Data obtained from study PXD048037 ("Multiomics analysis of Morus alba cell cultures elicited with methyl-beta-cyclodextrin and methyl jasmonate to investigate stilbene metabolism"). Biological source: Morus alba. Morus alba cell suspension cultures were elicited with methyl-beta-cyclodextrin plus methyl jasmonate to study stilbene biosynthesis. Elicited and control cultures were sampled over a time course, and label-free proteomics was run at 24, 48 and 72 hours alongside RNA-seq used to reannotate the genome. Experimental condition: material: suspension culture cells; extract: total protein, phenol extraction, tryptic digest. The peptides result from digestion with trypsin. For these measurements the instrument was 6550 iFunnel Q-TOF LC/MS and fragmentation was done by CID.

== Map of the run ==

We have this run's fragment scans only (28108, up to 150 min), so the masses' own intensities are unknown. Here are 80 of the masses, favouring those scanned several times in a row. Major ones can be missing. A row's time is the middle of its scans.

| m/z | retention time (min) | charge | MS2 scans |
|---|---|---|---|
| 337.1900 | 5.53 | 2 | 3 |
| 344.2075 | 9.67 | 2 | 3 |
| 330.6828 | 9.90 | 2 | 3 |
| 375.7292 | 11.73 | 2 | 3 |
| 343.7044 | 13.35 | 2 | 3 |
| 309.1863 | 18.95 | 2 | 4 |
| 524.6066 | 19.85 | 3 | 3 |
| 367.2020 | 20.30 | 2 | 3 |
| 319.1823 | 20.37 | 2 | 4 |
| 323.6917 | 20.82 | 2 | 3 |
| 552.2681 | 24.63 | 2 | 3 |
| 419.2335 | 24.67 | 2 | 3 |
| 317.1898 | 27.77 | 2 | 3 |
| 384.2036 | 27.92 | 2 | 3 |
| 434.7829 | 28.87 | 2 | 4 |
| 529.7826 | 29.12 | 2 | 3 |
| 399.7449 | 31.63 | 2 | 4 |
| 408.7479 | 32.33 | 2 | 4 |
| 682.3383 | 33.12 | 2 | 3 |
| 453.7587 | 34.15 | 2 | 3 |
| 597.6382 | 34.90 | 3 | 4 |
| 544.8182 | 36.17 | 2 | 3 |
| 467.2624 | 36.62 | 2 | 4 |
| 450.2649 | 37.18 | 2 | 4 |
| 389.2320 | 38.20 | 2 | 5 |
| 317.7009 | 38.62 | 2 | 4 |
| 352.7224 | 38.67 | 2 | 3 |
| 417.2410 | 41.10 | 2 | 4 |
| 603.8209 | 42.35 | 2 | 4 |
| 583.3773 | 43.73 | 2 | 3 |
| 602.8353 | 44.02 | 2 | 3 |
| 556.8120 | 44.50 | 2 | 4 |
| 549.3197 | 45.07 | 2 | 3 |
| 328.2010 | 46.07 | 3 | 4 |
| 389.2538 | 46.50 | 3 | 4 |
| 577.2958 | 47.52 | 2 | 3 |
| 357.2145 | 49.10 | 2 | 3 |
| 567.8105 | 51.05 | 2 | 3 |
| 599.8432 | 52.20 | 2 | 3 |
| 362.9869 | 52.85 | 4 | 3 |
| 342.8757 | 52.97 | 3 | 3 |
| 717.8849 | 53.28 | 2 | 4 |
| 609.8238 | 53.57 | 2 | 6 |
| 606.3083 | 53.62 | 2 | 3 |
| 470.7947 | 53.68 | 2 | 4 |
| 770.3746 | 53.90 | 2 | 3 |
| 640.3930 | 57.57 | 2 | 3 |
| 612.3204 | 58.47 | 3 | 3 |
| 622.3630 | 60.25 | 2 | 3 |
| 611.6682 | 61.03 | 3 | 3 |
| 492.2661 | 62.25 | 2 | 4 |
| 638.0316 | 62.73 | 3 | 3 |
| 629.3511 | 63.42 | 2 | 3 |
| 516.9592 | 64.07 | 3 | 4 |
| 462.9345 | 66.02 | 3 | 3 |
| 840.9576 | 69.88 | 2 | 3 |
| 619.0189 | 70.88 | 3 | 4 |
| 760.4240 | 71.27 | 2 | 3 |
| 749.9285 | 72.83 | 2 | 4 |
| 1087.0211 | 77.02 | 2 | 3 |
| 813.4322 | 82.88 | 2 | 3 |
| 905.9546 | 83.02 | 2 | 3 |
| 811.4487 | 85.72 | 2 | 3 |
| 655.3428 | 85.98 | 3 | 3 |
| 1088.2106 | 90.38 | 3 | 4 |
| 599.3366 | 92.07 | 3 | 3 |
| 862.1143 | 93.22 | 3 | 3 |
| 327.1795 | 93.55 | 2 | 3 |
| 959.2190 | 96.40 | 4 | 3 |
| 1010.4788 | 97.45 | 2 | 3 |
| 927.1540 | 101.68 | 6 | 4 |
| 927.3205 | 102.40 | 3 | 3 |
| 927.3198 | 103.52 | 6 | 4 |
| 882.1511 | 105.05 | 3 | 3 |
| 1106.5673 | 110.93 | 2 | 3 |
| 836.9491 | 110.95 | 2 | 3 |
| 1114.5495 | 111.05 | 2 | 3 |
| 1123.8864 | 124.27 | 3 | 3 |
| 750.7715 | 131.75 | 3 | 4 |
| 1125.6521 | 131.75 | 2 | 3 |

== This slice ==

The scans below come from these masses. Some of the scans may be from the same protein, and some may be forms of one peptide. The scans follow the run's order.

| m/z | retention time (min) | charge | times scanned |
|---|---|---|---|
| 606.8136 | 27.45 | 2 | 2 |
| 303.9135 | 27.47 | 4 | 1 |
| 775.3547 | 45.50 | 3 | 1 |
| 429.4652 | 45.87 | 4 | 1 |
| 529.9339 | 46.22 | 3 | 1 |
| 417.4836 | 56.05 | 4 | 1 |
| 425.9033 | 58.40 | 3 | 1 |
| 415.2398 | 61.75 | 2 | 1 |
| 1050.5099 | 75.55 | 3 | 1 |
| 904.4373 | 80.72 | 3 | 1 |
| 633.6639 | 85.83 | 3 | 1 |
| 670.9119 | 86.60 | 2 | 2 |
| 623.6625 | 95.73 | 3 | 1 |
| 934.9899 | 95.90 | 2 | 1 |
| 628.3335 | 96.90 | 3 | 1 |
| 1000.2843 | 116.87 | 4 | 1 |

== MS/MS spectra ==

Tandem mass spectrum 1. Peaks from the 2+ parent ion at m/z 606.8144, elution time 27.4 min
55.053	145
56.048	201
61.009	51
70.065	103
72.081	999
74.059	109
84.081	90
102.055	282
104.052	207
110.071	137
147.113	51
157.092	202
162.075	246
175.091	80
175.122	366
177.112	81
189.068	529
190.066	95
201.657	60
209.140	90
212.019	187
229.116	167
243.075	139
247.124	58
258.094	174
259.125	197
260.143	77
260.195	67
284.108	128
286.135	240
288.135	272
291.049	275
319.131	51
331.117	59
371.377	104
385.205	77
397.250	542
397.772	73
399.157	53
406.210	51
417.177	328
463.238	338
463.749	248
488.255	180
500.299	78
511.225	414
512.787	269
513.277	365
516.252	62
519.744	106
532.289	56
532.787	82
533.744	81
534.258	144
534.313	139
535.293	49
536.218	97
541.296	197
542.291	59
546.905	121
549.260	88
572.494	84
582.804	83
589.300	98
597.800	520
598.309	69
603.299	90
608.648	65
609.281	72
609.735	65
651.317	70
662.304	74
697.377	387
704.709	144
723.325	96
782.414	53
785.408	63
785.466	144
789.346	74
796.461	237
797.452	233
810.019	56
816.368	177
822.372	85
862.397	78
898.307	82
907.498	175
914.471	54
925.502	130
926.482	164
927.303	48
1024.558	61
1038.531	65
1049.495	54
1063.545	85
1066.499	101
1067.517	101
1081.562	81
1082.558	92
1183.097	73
Sequence: MGVEVYHHLK 99%
Protein: phosphopyruvate hydratase (L484_003561, W9RDF9, Morus notabilis)
Fragment ions:
ion	m/z
Imm-V	72.081
y3	397.250
b2	189.068
parent-18^2	597.800
y5	697.377
b4	417.177
Imm-E	102.055
b3	288.135
y8^2	512.787
y6	796.461
Imm-M	104.052
y9^2	541.296
a5	488.255
b7	816.368
y4	534.313
Imm-H	110.071
y7	925.502
b9	1066.499
y9 iso1	1082.558
Imm-K-17	84.081
y9-17^2	532.787
y9	1081.562
a3	260.143
internal GVEV	385.205
parent-17^2	598.309
y2	260.195
b5	516.252
y8	1024.558
y9-18^2	532.289
y1	147.113

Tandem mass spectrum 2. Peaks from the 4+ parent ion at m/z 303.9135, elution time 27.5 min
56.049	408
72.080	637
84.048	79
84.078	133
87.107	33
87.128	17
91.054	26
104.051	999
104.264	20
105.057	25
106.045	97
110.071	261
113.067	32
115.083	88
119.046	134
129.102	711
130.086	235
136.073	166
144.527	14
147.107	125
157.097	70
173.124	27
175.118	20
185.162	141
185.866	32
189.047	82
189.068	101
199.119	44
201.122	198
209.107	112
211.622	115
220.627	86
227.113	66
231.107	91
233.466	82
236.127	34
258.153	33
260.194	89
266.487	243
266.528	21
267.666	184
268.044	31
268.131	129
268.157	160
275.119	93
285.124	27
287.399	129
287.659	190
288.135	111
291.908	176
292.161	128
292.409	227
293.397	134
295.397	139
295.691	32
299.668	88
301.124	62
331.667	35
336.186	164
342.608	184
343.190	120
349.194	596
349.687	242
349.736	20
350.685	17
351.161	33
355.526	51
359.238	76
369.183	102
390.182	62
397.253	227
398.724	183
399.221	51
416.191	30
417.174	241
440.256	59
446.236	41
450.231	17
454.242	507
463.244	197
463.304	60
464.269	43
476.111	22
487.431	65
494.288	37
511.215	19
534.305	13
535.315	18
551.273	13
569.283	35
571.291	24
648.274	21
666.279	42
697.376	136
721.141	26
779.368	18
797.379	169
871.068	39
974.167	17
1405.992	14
Same neutral mass as scan 1, at another charge and at about the same time. Recurring here: scan 1's b2, b3, b4, y2, y3, y4 and y5.
Sequence: MGVEVYHHLK 90%
Protein: phosphopyruvate hydratase (L484_003561, W9RDF9, Morus notabilis)
Fragment ions:
ion	m/z
Imm-M	104.051
y1-18	129.102
Imm-V	72.080
y5^2	349.194
y7-18^2	454.242
Imm-H	110.071
b4	417.174
y1-17	130.086
y3	397.253
y7^2	463.244
y4^2	267.666
y6^2	398.724
Imm-Y	136.073
y5	697.376
b3	288.135
b2	189.068
y2	260.194
internal GV	157.097
y4	534.305
internal YHHL	551.273

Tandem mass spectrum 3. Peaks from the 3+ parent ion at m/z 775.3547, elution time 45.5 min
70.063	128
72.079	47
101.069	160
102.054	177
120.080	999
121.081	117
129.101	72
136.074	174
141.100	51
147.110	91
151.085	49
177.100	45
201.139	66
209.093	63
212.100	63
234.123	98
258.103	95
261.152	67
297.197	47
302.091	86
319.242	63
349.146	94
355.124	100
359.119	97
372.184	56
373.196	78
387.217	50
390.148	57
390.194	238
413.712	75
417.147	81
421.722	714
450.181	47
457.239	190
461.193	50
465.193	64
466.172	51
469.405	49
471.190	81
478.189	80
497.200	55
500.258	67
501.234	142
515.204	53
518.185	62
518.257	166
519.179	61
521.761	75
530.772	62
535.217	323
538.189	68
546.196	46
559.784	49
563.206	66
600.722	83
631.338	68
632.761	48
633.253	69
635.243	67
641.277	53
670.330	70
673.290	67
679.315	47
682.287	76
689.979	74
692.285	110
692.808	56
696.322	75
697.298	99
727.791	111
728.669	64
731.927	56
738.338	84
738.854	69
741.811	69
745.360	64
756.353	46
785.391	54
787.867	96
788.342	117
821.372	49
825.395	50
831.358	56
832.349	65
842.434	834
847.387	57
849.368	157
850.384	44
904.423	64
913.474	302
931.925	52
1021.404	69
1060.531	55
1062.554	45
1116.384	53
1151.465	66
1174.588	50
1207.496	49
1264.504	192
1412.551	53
Sequence: YGQDATNVGDEGGFAPNIQENK 99%
Protein: phosphopyruvate hydratase (L484_003561, W9RDF9, Morus notabilis)
Fragment ions:
ion	m/z
Imm-F	120.080
y7	842.434
y7^2	421.722
b5	535.217
y8	913.474
y3	390.194
b13	1264.504
y8^2	457.239
Imm-E	102.054
Imm-Y	136.074
y4	518.257
Imm-Q	101.069
b8	849.368
y4-17	501.234
Imm-P	70.063
internal GDEG	359.119
y15^2	787.867
b3	349.146
y1	147.110
y14^2	738.338
y6^2	373.196
y9-18^2	521.761
y1-18	129.101
b10	1021.404
y5	631.338
y2	261.152
b8-17	832.349
b5-17	518.185
y9^2	530.772
y3-18	372.184
b8-18	831.358
y9	1060.531
y7-17	825.395
y11	1174.588
b12	1207.496
a8	821.372
Imm-V	72.079

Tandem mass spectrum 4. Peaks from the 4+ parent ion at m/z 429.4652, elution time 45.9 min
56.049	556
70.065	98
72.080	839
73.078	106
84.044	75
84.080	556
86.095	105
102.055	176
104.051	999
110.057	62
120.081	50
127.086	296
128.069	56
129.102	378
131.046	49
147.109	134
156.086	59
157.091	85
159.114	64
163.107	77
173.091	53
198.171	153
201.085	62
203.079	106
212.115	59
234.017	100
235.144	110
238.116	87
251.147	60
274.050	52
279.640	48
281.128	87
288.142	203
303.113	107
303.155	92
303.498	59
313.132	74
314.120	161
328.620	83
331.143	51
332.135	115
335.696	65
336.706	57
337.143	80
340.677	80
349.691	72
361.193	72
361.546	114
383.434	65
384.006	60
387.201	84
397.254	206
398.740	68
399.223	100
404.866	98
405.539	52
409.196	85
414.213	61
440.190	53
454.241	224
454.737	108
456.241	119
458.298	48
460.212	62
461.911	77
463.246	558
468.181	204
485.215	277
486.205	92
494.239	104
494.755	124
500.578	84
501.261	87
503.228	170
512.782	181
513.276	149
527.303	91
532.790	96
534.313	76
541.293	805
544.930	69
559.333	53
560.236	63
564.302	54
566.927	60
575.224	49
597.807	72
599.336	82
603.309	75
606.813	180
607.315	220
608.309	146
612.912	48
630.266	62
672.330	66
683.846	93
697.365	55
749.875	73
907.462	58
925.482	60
Against scan 2, this peptide measures about 502.21 Da heavier. Recurring here: scan 2's y3, y4, y5 and y7^2.
Sequence: EAMK(+43.01)MGVEVYHHLK 90%
Protein: phosphopyruvate hydratase (L484_003561, W9RDF9, Morus notabilis)
Fragment ions:
ion	m/z
Imm-M	104.051
Imm-V	72.080
y9^2	541.293
y7^2	463.246
Imm-K-17	84.080
y1-18	129.102
b4-18	485.215
y7-18^2	454.241
y10^2 iso1	607.315
y3	397.254
y8^2	512.782
y10^2	606.813
a1	102.055
b4	503.228
b3-18	314.120
y7-17^2	454.737
Imm-L/I	86.095
y11-17^2	683.846
b4-17	486.205
y5-17^2	340.677
b6-18^2	337.143
y11^3	461.911
y4	534.313
Imm-E-18	84.044
y10-18^2	597.807
y9^3	361.193
b8^2	460.212
b2	201.085
y7	925.482
y7-18	907.462
y5	697.365
a2	173.091

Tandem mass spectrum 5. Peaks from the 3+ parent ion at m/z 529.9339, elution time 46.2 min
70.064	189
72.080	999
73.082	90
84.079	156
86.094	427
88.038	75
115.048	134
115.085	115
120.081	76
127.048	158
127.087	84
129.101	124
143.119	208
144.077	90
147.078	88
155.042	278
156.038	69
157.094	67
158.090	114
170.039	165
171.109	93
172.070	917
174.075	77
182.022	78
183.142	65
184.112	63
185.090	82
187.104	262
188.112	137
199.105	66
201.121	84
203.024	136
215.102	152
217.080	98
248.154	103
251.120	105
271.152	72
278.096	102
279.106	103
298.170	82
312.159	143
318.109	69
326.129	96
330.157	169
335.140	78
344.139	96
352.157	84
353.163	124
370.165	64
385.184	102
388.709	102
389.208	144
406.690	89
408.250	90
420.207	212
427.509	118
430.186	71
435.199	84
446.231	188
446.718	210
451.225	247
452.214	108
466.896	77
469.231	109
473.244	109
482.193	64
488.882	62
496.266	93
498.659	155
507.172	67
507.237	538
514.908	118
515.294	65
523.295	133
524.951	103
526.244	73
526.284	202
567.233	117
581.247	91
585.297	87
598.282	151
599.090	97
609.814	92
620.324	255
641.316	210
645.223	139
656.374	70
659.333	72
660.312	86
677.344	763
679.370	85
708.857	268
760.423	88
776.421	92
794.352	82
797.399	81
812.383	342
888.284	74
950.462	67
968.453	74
Sequence: GNPTVEVDVGLSN(+0.98)GTK 95%
Protein: phosphopyruvate hydratase (L484_003561, W9RDF9, Morus notabilis)
Fragment ions:
ion	m/z
Imm-V	72.080
b2	172.070
y7	677.344
y5	507.237
Imm-L/I	86.094
b8	812.383
b2-17	155.042
y14^2	708.857
y6	620.324
b5-18	451.225
y4	420.207
internal PTVEV	526.284
Imm-P	70.064
y9^2	446.231
internal VD	215.102
b6	598.282
y1-18	129.101
b5-17	452.214
y8^2	388.709
y12^2	609.814
y8	776.421
b6-17	581.247
a2	144.077
Imm-V iso1	73.082
y7-17	660.312
b4-18	352.157
internal TV	201.121
b8-18	794.352
Imm-D	88.038
b10	968.453
y7-18	659.333
b10-18	950.462

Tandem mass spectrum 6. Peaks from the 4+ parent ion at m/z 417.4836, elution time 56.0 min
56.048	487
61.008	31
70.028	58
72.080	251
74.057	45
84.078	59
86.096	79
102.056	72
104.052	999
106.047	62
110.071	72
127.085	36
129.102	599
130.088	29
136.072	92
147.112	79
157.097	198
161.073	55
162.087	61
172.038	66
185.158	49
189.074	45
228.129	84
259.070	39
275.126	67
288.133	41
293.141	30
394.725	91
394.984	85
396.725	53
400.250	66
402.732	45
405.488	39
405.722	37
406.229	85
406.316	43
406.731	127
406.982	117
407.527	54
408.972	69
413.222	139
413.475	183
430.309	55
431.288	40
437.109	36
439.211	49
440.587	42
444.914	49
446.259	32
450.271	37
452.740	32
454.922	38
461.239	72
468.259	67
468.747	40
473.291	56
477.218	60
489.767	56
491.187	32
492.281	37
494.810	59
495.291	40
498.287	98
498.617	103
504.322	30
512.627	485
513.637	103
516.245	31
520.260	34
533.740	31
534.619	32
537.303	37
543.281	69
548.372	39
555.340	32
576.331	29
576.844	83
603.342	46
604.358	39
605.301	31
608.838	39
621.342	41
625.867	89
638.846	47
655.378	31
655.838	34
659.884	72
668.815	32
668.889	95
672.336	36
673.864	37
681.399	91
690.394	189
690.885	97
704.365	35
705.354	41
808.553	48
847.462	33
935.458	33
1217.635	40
Compared with scan 2, the neutral mass is about 454.28 Da heavier. The peaks in common include that scan's b3. Moved by the same mass, divided by the ion's charge: scan 2's y4^2 to 494.810 (y8^2 here), y5^2 to 576.331 (y9^2 here), y6^2 to 625.867 (y10^2 here), y7^2 to 690.394 (y11^2 here).
Sequence: MGVEVYHHLK(+43.01)AVIK 85%; or something unlisted 15%
Protein: phosphopyruvate hydratase (L484_003561, W9RDF9, Morus notabilis)
Fragment ions:
ion	m/z
Imm-M	104.052
y1-18	129.102
y13^3	512.627
Imm-V	72.080
y11^2	690.394
parent-17^4 iso1	413.475
parent-17^4	413.222
y11-18^2	681.399
y10^2	625.867
Imm-L/I	86.096
y1	147.112
Imm-E	102.056
Imm-H	110.071
b8^2	477.218
y8^2	494.810
y4	430.309
a2	161.073
b3	288.133
b12^2	704.365
b5	516.245
y1-17	130.088
y9^2	576.331

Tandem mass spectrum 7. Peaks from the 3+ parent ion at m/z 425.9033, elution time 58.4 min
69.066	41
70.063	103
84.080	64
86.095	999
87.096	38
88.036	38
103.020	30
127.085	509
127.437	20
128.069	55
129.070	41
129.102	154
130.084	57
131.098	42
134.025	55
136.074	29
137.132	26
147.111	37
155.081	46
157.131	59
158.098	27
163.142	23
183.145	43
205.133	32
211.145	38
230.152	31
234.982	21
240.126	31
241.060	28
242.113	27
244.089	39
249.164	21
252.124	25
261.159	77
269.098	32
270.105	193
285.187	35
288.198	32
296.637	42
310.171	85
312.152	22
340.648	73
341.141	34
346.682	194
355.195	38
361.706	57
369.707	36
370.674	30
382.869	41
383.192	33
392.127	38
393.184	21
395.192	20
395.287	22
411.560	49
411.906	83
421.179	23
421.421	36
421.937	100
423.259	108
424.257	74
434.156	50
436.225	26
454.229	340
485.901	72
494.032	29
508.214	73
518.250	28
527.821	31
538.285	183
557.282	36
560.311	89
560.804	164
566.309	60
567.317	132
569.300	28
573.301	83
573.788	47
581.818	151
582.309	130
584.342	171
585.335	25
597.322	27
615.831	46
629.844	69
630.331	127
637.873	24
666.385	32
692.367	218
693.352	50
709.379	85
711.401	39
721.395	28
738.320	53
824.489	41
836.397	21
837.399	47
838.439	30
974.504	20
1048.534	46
Sequence: IPGDALK(+43.01)DLYK 90%
Protein: phosphopyruvate hydratase (L484_003561, W9RDF9, Morus notabilis)
Fragment ions:
ion	m/z
Imm-L/I	86.095
internal PG-28	127.085
b5	454.229
y5-17	692.367
y5-17^2	346.682
internal PGD	270.105
y4	538.285
y1-18	129.102
y10^2	581.818
b6	567.317
y3	423.259
Imm-P	70.063
y2	310.171
y5	709.379
y10-17^2	573.301
Imm-K-17	84.080
y1-17	130.084
internal PG	155.081
y9-17	1048.534
b2	211.145
y5^2	355.195
y1	147.111
b7^2	369.707
b4	383.192
Imm-Y	136.074
b7-17	721.395
b5-18	436.225

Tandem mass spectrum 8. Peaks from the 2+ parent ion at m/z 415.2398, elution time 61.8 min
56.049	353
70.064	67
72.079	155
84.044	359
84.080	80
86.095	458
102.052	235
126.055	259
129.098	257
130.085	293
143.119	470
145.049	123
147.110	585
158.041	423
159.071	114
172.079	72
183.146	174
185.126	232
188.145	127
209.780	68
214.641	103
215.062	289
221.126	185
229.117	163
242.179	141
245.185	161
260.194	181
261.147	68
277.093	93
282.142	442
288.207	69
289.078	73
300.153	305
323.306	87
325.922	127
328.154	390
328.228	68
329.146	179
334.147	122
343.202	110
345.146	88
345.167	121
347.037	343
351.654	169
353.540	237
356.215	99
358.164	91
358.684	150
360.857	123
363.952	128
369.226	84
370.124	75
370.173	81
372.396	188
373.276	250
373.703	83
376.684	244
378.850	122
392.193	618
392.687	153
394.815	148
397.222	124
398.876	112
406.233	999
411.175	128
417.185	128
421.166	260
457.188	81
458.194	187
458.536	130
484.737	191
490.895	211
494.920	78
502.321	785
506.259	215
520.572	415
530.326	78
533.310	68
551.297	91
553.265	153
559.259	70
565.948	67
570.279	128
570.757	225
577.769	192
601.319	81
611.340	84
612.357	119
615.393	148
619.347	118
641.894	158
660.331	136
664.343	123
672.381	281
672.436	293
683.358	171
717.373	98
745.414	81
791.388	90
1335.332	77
Sequence: (+27.99)-EGLELLK 90%
Protein: phosphopyruvate hydratase (L484_003561, W9RDF9, Morus notabilis)
Fragment ions:
ion	m/z
parent-18^2	406.233
y4	502.321
y1	147.110
Imm-L/I	86.095
b1	158.041
b3	328.154
Imm-E-18	84.044
a3	300.153
y1-17	130.085
y6	672.436
b2	215.062
y3	373.276
y2	260.194
b6	683.358
y5	615.393
b5	570.279
internal LEL	356.215
b4	457.188
Imm-K-17	84.080

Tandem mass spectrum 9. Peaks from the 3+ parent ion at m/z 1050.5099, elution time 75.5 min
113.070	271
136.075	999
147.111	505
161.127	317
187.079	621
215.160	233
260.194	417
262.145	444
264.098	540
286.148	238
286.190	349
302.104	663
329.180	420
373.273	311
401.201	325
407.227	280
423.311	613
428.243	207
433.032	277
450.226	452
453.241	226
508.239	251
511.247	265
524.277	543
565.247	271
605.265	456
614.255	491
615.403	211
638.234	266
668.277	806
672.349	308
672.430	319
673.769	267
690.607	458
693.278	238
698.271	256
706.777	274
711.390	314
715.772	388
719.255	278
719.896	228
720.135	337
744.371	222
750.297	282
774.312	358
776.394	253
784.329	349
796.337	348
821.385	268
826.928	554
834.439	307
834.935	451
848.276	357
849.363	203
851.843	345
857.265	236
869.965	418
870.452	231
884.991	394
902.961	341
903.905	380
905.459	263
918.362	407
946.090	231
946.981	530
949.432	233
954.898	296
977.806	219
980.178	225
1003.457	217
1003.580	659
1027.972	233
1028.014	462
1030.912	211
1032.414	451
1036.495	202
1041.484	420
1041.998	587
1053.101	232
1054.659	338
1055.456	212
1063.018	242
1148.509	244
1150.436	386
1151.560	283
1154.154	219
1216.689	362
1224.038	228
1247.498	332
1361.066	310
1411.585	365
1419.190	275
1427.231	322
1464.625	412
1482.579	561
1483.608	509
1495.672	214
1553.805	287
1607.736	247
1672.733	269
Sequence: YGQDATNVGDEGGFAPNIQENK(+43.01)EGLELLK 20%; or YGQDATNVGDEGGFAPNIQENKEGLELLK(+43.01) 10%; or something unlisted 70%
These differ only in where the modification sits.
Protein: phosphopyruvate hydratase (L484_003561, W9RDF9, Morus notabilis), if the peptide is right
Fragment ions (top candidate):
ion	m/z
Imm-Y	136.075
b15	1482.579
y1	147.111
y14^2 iso1	834.935
y15^2	869.965
y2	260.194
b15-18	1464.625
b11	1150.436
b14	1411.585
b13-17	1247.498
y6	672.430
y3	373.273
y11^2	672.349
y14^2	834.439
y13-17	1553.805
b7	750.297
y12-18^2	719.896
y5	615.403
b8	849.363

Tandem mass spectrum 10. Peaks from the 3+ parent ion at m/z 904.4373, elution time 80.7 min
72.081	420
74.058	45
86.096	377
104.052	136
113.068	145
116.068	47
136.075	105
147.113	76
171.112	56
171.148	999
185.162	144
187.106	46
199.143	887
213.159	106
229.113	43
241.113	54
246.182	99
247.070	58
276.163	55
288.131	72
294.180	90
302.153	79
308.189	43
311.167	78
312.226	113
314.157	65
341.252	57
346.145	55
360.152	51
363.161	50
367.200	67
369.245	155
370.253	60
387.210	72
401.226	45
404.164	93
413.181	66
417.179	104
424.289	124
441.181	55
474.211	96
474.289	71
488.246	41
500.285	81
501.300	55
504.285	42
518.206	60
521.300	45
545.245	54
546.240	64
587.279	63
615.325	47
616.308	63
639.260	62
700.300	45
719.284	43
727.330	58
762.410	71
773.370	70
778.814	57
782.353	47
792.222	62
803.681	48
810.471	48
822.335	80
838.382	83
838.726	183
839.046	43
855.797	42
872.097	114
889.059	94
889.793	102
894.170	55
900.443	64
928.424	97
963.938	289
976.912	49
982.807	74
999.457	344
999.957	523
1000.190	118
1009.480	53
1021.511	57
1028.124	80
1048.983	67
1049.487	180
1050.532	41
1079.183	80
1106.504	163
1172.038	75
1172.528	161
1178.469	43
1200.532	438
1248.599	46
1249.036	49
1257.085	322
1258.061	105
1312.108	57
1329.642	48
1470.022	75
Sequence: VVIGMDVAASEFYGEDKTYDLNFK 99%
Protein: phosphopyruvate hydratase (L484_003561, W9RDF9, Morus notabilis)
Fragment ions:
ion	m/z
a2	171.148
b2	199.143
y17^2 iso1	999.957
y21^2	1200.532
Imm-V	72.081
Imm-L/I	86.096
y17^2	999.457
y22^2	1257.085
y16^2	963.938
y19^2	1106.504
b4	369.245
Imm-M	104.052
b3	312.226
internal VI	213.159
Imm-Y	136.075
internal IGMD	417.179
y15^2	928.424
y2	294.180
y22^3	838.382
b5	500.285
internal IGM	302.153
y1	147.113
y20^2	1172.038
y18^2	1048.983
y7	900.443
a4	341.252
internal IG	171.112
y11	1329.642
b6	615.325
y4	521.300
y4-17	504.285

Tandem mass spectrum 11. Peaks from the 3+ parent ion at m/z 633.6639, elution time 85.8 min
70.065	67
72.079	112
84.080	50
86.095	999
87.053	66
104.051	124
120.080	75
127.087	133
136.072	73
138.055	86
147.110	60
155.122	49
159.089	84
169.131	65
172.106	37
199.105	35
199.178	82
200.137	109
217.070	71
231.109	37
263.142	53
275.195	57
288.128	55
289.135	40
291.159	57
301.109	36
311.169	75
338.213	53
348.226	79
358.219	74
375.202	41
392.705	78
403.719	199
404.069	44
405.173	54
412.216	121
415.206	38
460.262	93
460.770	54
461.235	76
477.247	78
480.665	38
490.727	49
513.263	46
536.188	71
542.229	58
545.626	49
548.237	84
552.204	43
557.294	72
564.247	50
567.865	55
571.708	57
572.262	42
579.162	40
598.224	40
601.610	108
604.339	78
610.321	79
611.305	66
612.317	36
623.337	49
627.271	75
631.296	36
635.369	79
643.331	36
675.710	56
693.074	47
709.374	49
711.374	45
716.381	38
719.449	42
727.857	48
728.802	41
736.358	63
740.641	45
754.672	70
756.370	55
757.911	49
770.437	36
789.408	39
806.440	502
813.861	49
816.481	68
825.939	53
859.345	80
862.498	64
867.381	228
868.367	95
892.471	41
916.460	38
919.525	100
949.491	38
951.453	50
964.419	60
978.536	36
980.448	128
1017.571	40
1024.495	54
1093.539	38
Sequence: LAMQEFM(+15.99)ILPVGASTFK 50%; or LAM(+15.99)QEFMILPVGASTFK 40%
These differ only in where the modification sits.
Protein: phosphopyruvate hydratase (L484_003561, W9RDF9, Morus notabilis)
Fragment ions (top candidate):
ion	m/z
Imm-L/I	86.095
y8	806.440
b7	867.381
y8^2	403.719
b8	980.448
Imm-M	104.051
internal PVGAS	412.216
Imm-V	72.079
y9	919.525
y9^2	460.262
y6	610.321
Imm-F	120.080
Imm-P	70.065
y1	147.110
internal QEF	405.173
Imm-K-17	84.080
y7	709.374
internal PVGAST	513.263
y8-17	789.408
b9	1093.539
b8-64	916.460

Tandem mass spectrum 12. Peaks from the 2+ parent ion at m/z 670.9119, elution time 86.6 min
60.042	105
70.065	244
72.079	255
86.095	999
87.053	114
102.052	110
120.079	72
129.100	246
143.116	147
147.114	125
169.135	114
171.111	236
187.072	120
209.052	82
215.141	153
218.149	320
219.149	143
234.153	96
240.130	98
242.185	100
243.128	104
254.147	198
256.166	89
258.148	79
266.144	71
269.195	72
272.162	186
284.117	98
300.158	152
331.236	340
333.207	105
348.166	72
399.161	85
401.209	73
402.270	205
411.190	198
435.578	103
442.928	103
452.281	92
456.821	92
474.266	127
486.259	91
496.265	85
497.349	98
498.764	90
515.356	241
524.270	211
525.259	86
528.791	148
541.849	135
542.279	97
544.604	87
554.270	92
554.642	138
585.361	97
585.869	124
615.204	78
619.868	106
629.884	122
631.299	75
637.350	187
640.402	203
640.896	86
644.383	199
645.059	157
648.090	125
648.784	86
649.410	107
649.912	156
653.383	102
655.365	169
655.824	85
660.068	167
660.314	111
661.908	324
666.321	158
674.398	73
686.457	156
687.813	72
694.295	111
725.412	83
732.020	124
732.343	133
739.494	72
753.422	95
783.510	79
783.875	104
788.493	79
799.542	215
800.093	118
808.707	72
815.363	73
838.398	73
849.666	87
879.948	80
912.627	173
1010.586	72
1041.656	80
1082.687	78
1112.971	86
Sequence: EGLELLK(+43.01)IAIAK 90%
Protein: phosphopyruvate hydratase (L484_003561, W9RDF9, Morus notabilis)
Fragment ions:
ion	m/z
Imm-L/I	86.095
y3	331.236
parent-18^2	661.908
y2	218.149
y5	515.356
y7	799.542
b5-18	524.270
y4	402.270
b4-18	411.190
b6-18	637.350
a3	272.162
y8	912.627
b6	655.365
y6	686.457
b3	300.158
y1	147.114
b2	187.072
b5	542.279
y8^2	456.821
internal AIA	256.166
y9	1041.656
b9	1010.586

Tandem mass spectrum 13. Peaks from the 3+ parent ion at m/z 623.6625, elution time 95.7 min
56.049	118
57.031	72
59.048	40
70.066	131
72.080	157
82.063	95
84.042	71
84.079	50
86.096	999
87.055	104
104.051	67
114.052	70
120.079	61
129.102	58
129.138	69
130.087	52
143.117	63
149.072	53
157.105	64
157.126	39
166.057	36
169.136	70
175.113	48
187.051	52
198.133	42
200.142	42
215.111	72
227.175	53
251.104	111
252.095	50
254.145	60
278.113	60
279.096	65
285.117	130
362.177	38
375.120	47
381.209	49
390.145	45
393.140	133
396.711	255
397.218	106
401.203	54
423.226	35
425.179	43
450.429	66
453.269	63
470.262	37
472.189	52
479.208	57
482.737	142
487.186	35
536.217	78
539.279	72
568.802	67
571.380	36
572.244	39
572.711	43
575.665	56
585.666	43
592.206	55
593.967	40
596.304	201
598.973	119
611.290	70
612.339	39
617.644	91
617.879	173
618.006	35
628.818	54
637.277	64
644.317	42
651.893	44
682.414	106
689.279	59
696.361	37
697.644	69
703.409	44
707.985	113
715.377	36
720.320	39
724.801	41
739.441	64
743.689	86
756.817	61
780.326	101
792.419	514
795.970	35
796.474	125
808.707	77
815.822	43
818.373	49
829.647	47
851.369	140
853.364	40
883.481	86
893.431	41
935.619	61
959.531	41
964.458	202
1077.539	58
Sequence: LAMQEFMILPVGASSFK 90%
Protein: a variant or close relative of phosphopyruvate hydratase (L484_003561, W9RDF9, Morus notabilis)
Fragment ions:
ion	m/z
Imm-L/I	86.096
y8	792.419
y8^2	396.711
b8	964.458
y6	596.304
Imm-V	72.080
b7	851.369
Imm-P	70.066
parent-18^3	617.644
y5	539.279
Imm-E-18	84.042
Imm-M	104.051
Imm-F	120.079
b9	1077.539
y1-18	129.102
y1-17	130.087
y3	381.209
b6	720.320

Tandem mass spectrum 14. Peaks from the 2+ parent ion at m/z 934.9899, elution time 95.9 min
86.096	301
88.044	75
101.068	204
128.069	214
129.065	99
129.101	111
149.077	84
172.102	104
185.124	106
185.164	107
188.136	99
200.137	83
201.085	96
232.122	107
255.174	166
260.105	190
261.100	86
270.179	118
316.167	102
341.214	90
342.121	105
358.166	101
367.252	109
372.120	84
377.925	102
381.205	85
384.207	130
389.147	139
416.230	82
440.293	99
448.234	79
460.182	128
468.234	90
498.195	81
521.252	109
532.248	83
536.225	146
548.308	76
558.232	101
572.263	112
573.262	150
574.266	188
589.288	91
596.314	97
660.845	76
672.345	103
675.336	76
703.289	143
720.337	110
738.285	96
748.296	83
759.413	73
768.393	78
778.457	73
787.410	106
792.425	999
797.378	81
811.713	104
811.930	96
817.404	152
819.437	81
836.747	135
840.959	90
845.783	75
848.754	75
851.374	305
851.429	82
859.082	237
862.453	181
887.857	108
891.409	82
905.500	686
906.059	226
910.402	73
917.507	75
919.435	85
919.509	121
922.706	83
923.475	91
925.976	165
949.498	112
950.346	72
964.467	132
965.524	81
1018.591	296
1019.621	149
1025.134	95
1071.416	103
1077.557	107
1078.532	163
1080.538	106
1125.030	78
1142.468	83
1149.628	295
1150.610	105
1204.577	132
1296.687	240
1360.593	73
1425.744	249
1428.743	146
Same neutral mass as scan 13, in a different charge state and at about the same time. Shared peaks include that scan's b6, b7, b8, b9, y6 and y8.
Sequence: LAMQEFMILPVGASSFK 99%
Protein: a variant or close relative of phosphopyruvate hydratase (L484_003561, W9RDF9, Morus notabilis)
Fragment ions:
ion	m/z
y8	792.425
y9	905.500
b7	851.374
Imm-L/I	86.096
y10	1018.591
y11	1149.628
y13	1425.744
y12	1296.687
parent-18^2	925.976
b5	573.262
internal MQE	389.147
b8	964.467
internal AMQE	460.182
y1-18	129.101
b6	720.337
b9	1077.557
b3	316.167
y6	596.314
y14-18^2	768.393

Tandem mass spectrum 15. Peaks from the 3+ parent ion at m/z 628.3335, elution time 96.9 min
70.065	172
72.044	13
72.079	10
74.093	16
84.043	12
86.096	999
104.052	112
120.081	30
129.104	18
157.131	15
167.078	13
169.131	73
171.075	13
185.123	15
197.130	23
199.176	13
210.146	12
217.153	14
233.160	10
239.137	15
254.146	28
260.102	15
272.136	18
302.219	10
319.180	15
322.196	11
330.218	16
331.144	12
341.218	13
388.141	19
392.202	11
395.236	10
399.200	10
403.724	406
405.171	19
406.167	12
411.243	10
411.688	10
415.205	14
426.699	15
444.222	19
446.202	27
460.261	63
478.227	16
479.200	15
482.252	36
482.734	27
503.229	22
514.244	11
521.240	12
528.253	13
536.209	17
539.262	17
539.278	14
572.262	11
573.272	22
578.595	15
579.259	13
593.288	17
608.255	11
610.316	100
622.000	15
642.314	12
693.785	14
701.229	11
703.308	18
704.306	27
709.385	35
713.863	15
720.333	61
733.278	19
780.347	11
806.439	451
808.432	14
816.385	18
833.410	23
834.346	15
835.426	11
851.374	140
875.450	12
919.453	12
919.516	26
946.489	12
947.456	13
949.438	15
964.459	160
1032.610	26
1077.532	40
Sequence: LAMQEFMILPVGASTFK 99%
Protein: phosphopyruvate hydratase (L484_003561, W9RDF9, Morus notabilis)
Fragment ions:
ion	m/z
Imm-L/I	86.096
y8	806.439
y8^2	403.724
Imm-P	70.065
b8	964.459
b7	851.374
Imm-M	104.052
y6	610.316
y9^2	460.261
b6	720.333
b9	1077.532
y4	482.252
y7	709.385
Imm-F	120.081
internal PVG	254.146
y10	1032.610
y9	919.516
b5	573.272
b4	444.222
internal QEF	405.171
b6-17	703.308
y6-17	593.288
b7-17	834.346
a2	157.131
internal EFMI	521.240
Imm-E-18	84.043
internal AMQ	331.144
y3	395.236
Imm-V	72.079

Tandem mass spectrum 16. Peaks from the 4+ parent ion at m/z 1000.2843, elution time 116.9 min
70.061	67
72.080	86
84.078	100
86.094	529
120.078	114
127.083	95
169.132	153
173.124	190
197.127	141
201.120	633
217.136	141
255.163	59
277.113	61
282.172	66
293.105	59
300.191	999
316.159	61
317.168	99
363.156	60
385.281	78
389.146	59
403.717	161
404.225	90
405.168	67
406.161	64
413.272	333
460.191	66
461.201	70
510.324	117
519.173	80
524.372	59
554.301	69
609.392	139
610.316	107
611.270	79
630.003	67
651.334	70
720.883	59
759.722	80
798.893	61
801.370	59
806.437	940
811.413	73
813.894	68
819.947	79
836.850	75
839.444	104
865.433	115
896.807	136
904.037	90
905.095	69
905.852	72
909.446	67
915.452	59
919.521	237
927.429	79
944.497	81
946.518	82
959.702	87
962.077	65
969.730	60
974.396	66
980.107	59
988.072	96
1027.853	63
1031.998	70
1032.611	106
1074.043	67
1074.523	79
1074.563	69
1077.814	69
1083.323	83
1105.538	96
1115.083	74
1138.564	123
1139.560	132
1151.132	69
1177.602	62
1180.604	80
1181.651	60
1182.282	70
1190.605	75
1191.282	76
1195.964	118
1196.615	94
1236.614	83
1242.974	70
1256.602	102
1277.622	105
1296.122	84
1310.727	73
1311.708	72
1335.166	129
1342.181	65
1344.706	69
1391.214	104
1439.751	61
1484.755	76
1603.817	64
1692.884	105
Sequence: SLVLPVPAFNVINGGSHAGNK(+43.01)LAMQEFMILPVGASTFK 25%; or something unlisted 75%
Protein: phosphopyruvate hydratase (L484_003561, W9RDF9, Morus notabilis), if the peptide is right
Fragment ions:
ion	m/z
b3	300.191
y8	806.437
b2	201.120
Imm-L/I	86.094
b4	413.272
y9	919.521
y8^2	403.717
internal PV-28	169.132
internal PV	197.127
b6	609.392
b26^3	896.807
y34^3	1195.964
b5	510.324
Imm-F	120.078
y6	610.316
y10	1032.611
Imm-V	72.080
a4	385.281
y12	1310.727
b26^2	1344.706
y30^3	1074.563
y13	1439.751
internal MQE	389.146

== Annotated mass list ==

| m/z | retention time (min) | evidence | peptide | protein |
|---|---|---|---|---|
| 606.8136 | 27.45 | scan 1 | MGVEVYHHLK | phosphopyruvate hydratase (W9RDF9) |
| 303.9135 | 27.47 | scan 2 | MGVEVYHHLK | phosphopyruvate hydratase (W9RDF9) |
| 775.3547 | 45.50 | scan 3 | YGQDATNVGDEGGFAPNIQENK | phosphopyruvate hydratase (W9RDF9) |
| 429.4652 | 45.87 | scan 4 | EAMK(+43.01)MGVEVYHHLK | phosphopyruvate hydratase (W9RDF9) |
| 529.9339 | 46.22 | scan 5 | GNPTVEVDVGLSN(+0.98)GTK | phosphopyruvate hydratase (W9RDF9) |
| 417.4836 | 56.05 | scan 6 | MGVEVYHHLK(+43.01)AVIK | phosphopyruvate hydratase (W9RDF9) |
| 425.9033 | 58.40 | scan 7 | IPGDALK(+43.01)DLYK | phosphopyruvate hydratase (W9RDF9) |
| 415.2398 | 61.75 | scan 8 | (+27.99)-EGLELLK | phosphopyruvate hydratase (W9RDF9) |
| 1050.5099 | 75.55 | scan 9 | YGQDATNVGDEGGFAPNIQENK(+43.01)EGLELLK (only a guess) | phosphopyruvate hydratase (W9RDF9), if the peptide is right |
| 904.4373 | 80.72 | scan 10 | VVIGMDVAASEFYGEDKTYDLNFK | phosphopyruvate hydratase (W9RDF9) |
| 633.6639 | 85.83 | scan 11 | LAMQEFM(+15.99)ILPVGASTFK (site uncertain) | phosphopyruvate hydratase (W9RDF9) |
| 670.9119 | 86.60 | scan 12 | EGLELLK(+43.01)IAIAK | phosphopyruvate hydratase (W9RDF9) |
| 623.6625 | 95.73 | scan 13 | LAMQEFMILPVGASSFK | a variant or close relative of phosphopyruvate hydratase (W9RDF9) |
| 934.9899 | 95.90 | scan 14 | LAMQEFMILPVGASSFK | a variant or close relative of phosphopyruvate hydratase (W9RDF9) |
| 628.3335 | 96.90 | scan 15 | LAMQEFMILPVGASTFK | phosphopyruvate hydratase (W9RDF9) |
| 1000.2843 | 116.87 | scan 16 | SLVLPVPAFNVINGGSHAGNK(+43.01)LAMQEFMILPVGASTFK (only a guess) | phosphopyruvate hydratase (W9RDF9), if the peptide is right |

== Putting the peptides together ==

- Scans 1, 2, 3, 4, 5, 6, 7, 8, 10, 11, 12, 13, 14 and 15: 11 peptides of phosphopyruvate hydratase (L484_003561, W9RDF9, Morus notabilis) or of its close relatives. Scans 9 and 16 may belong here too.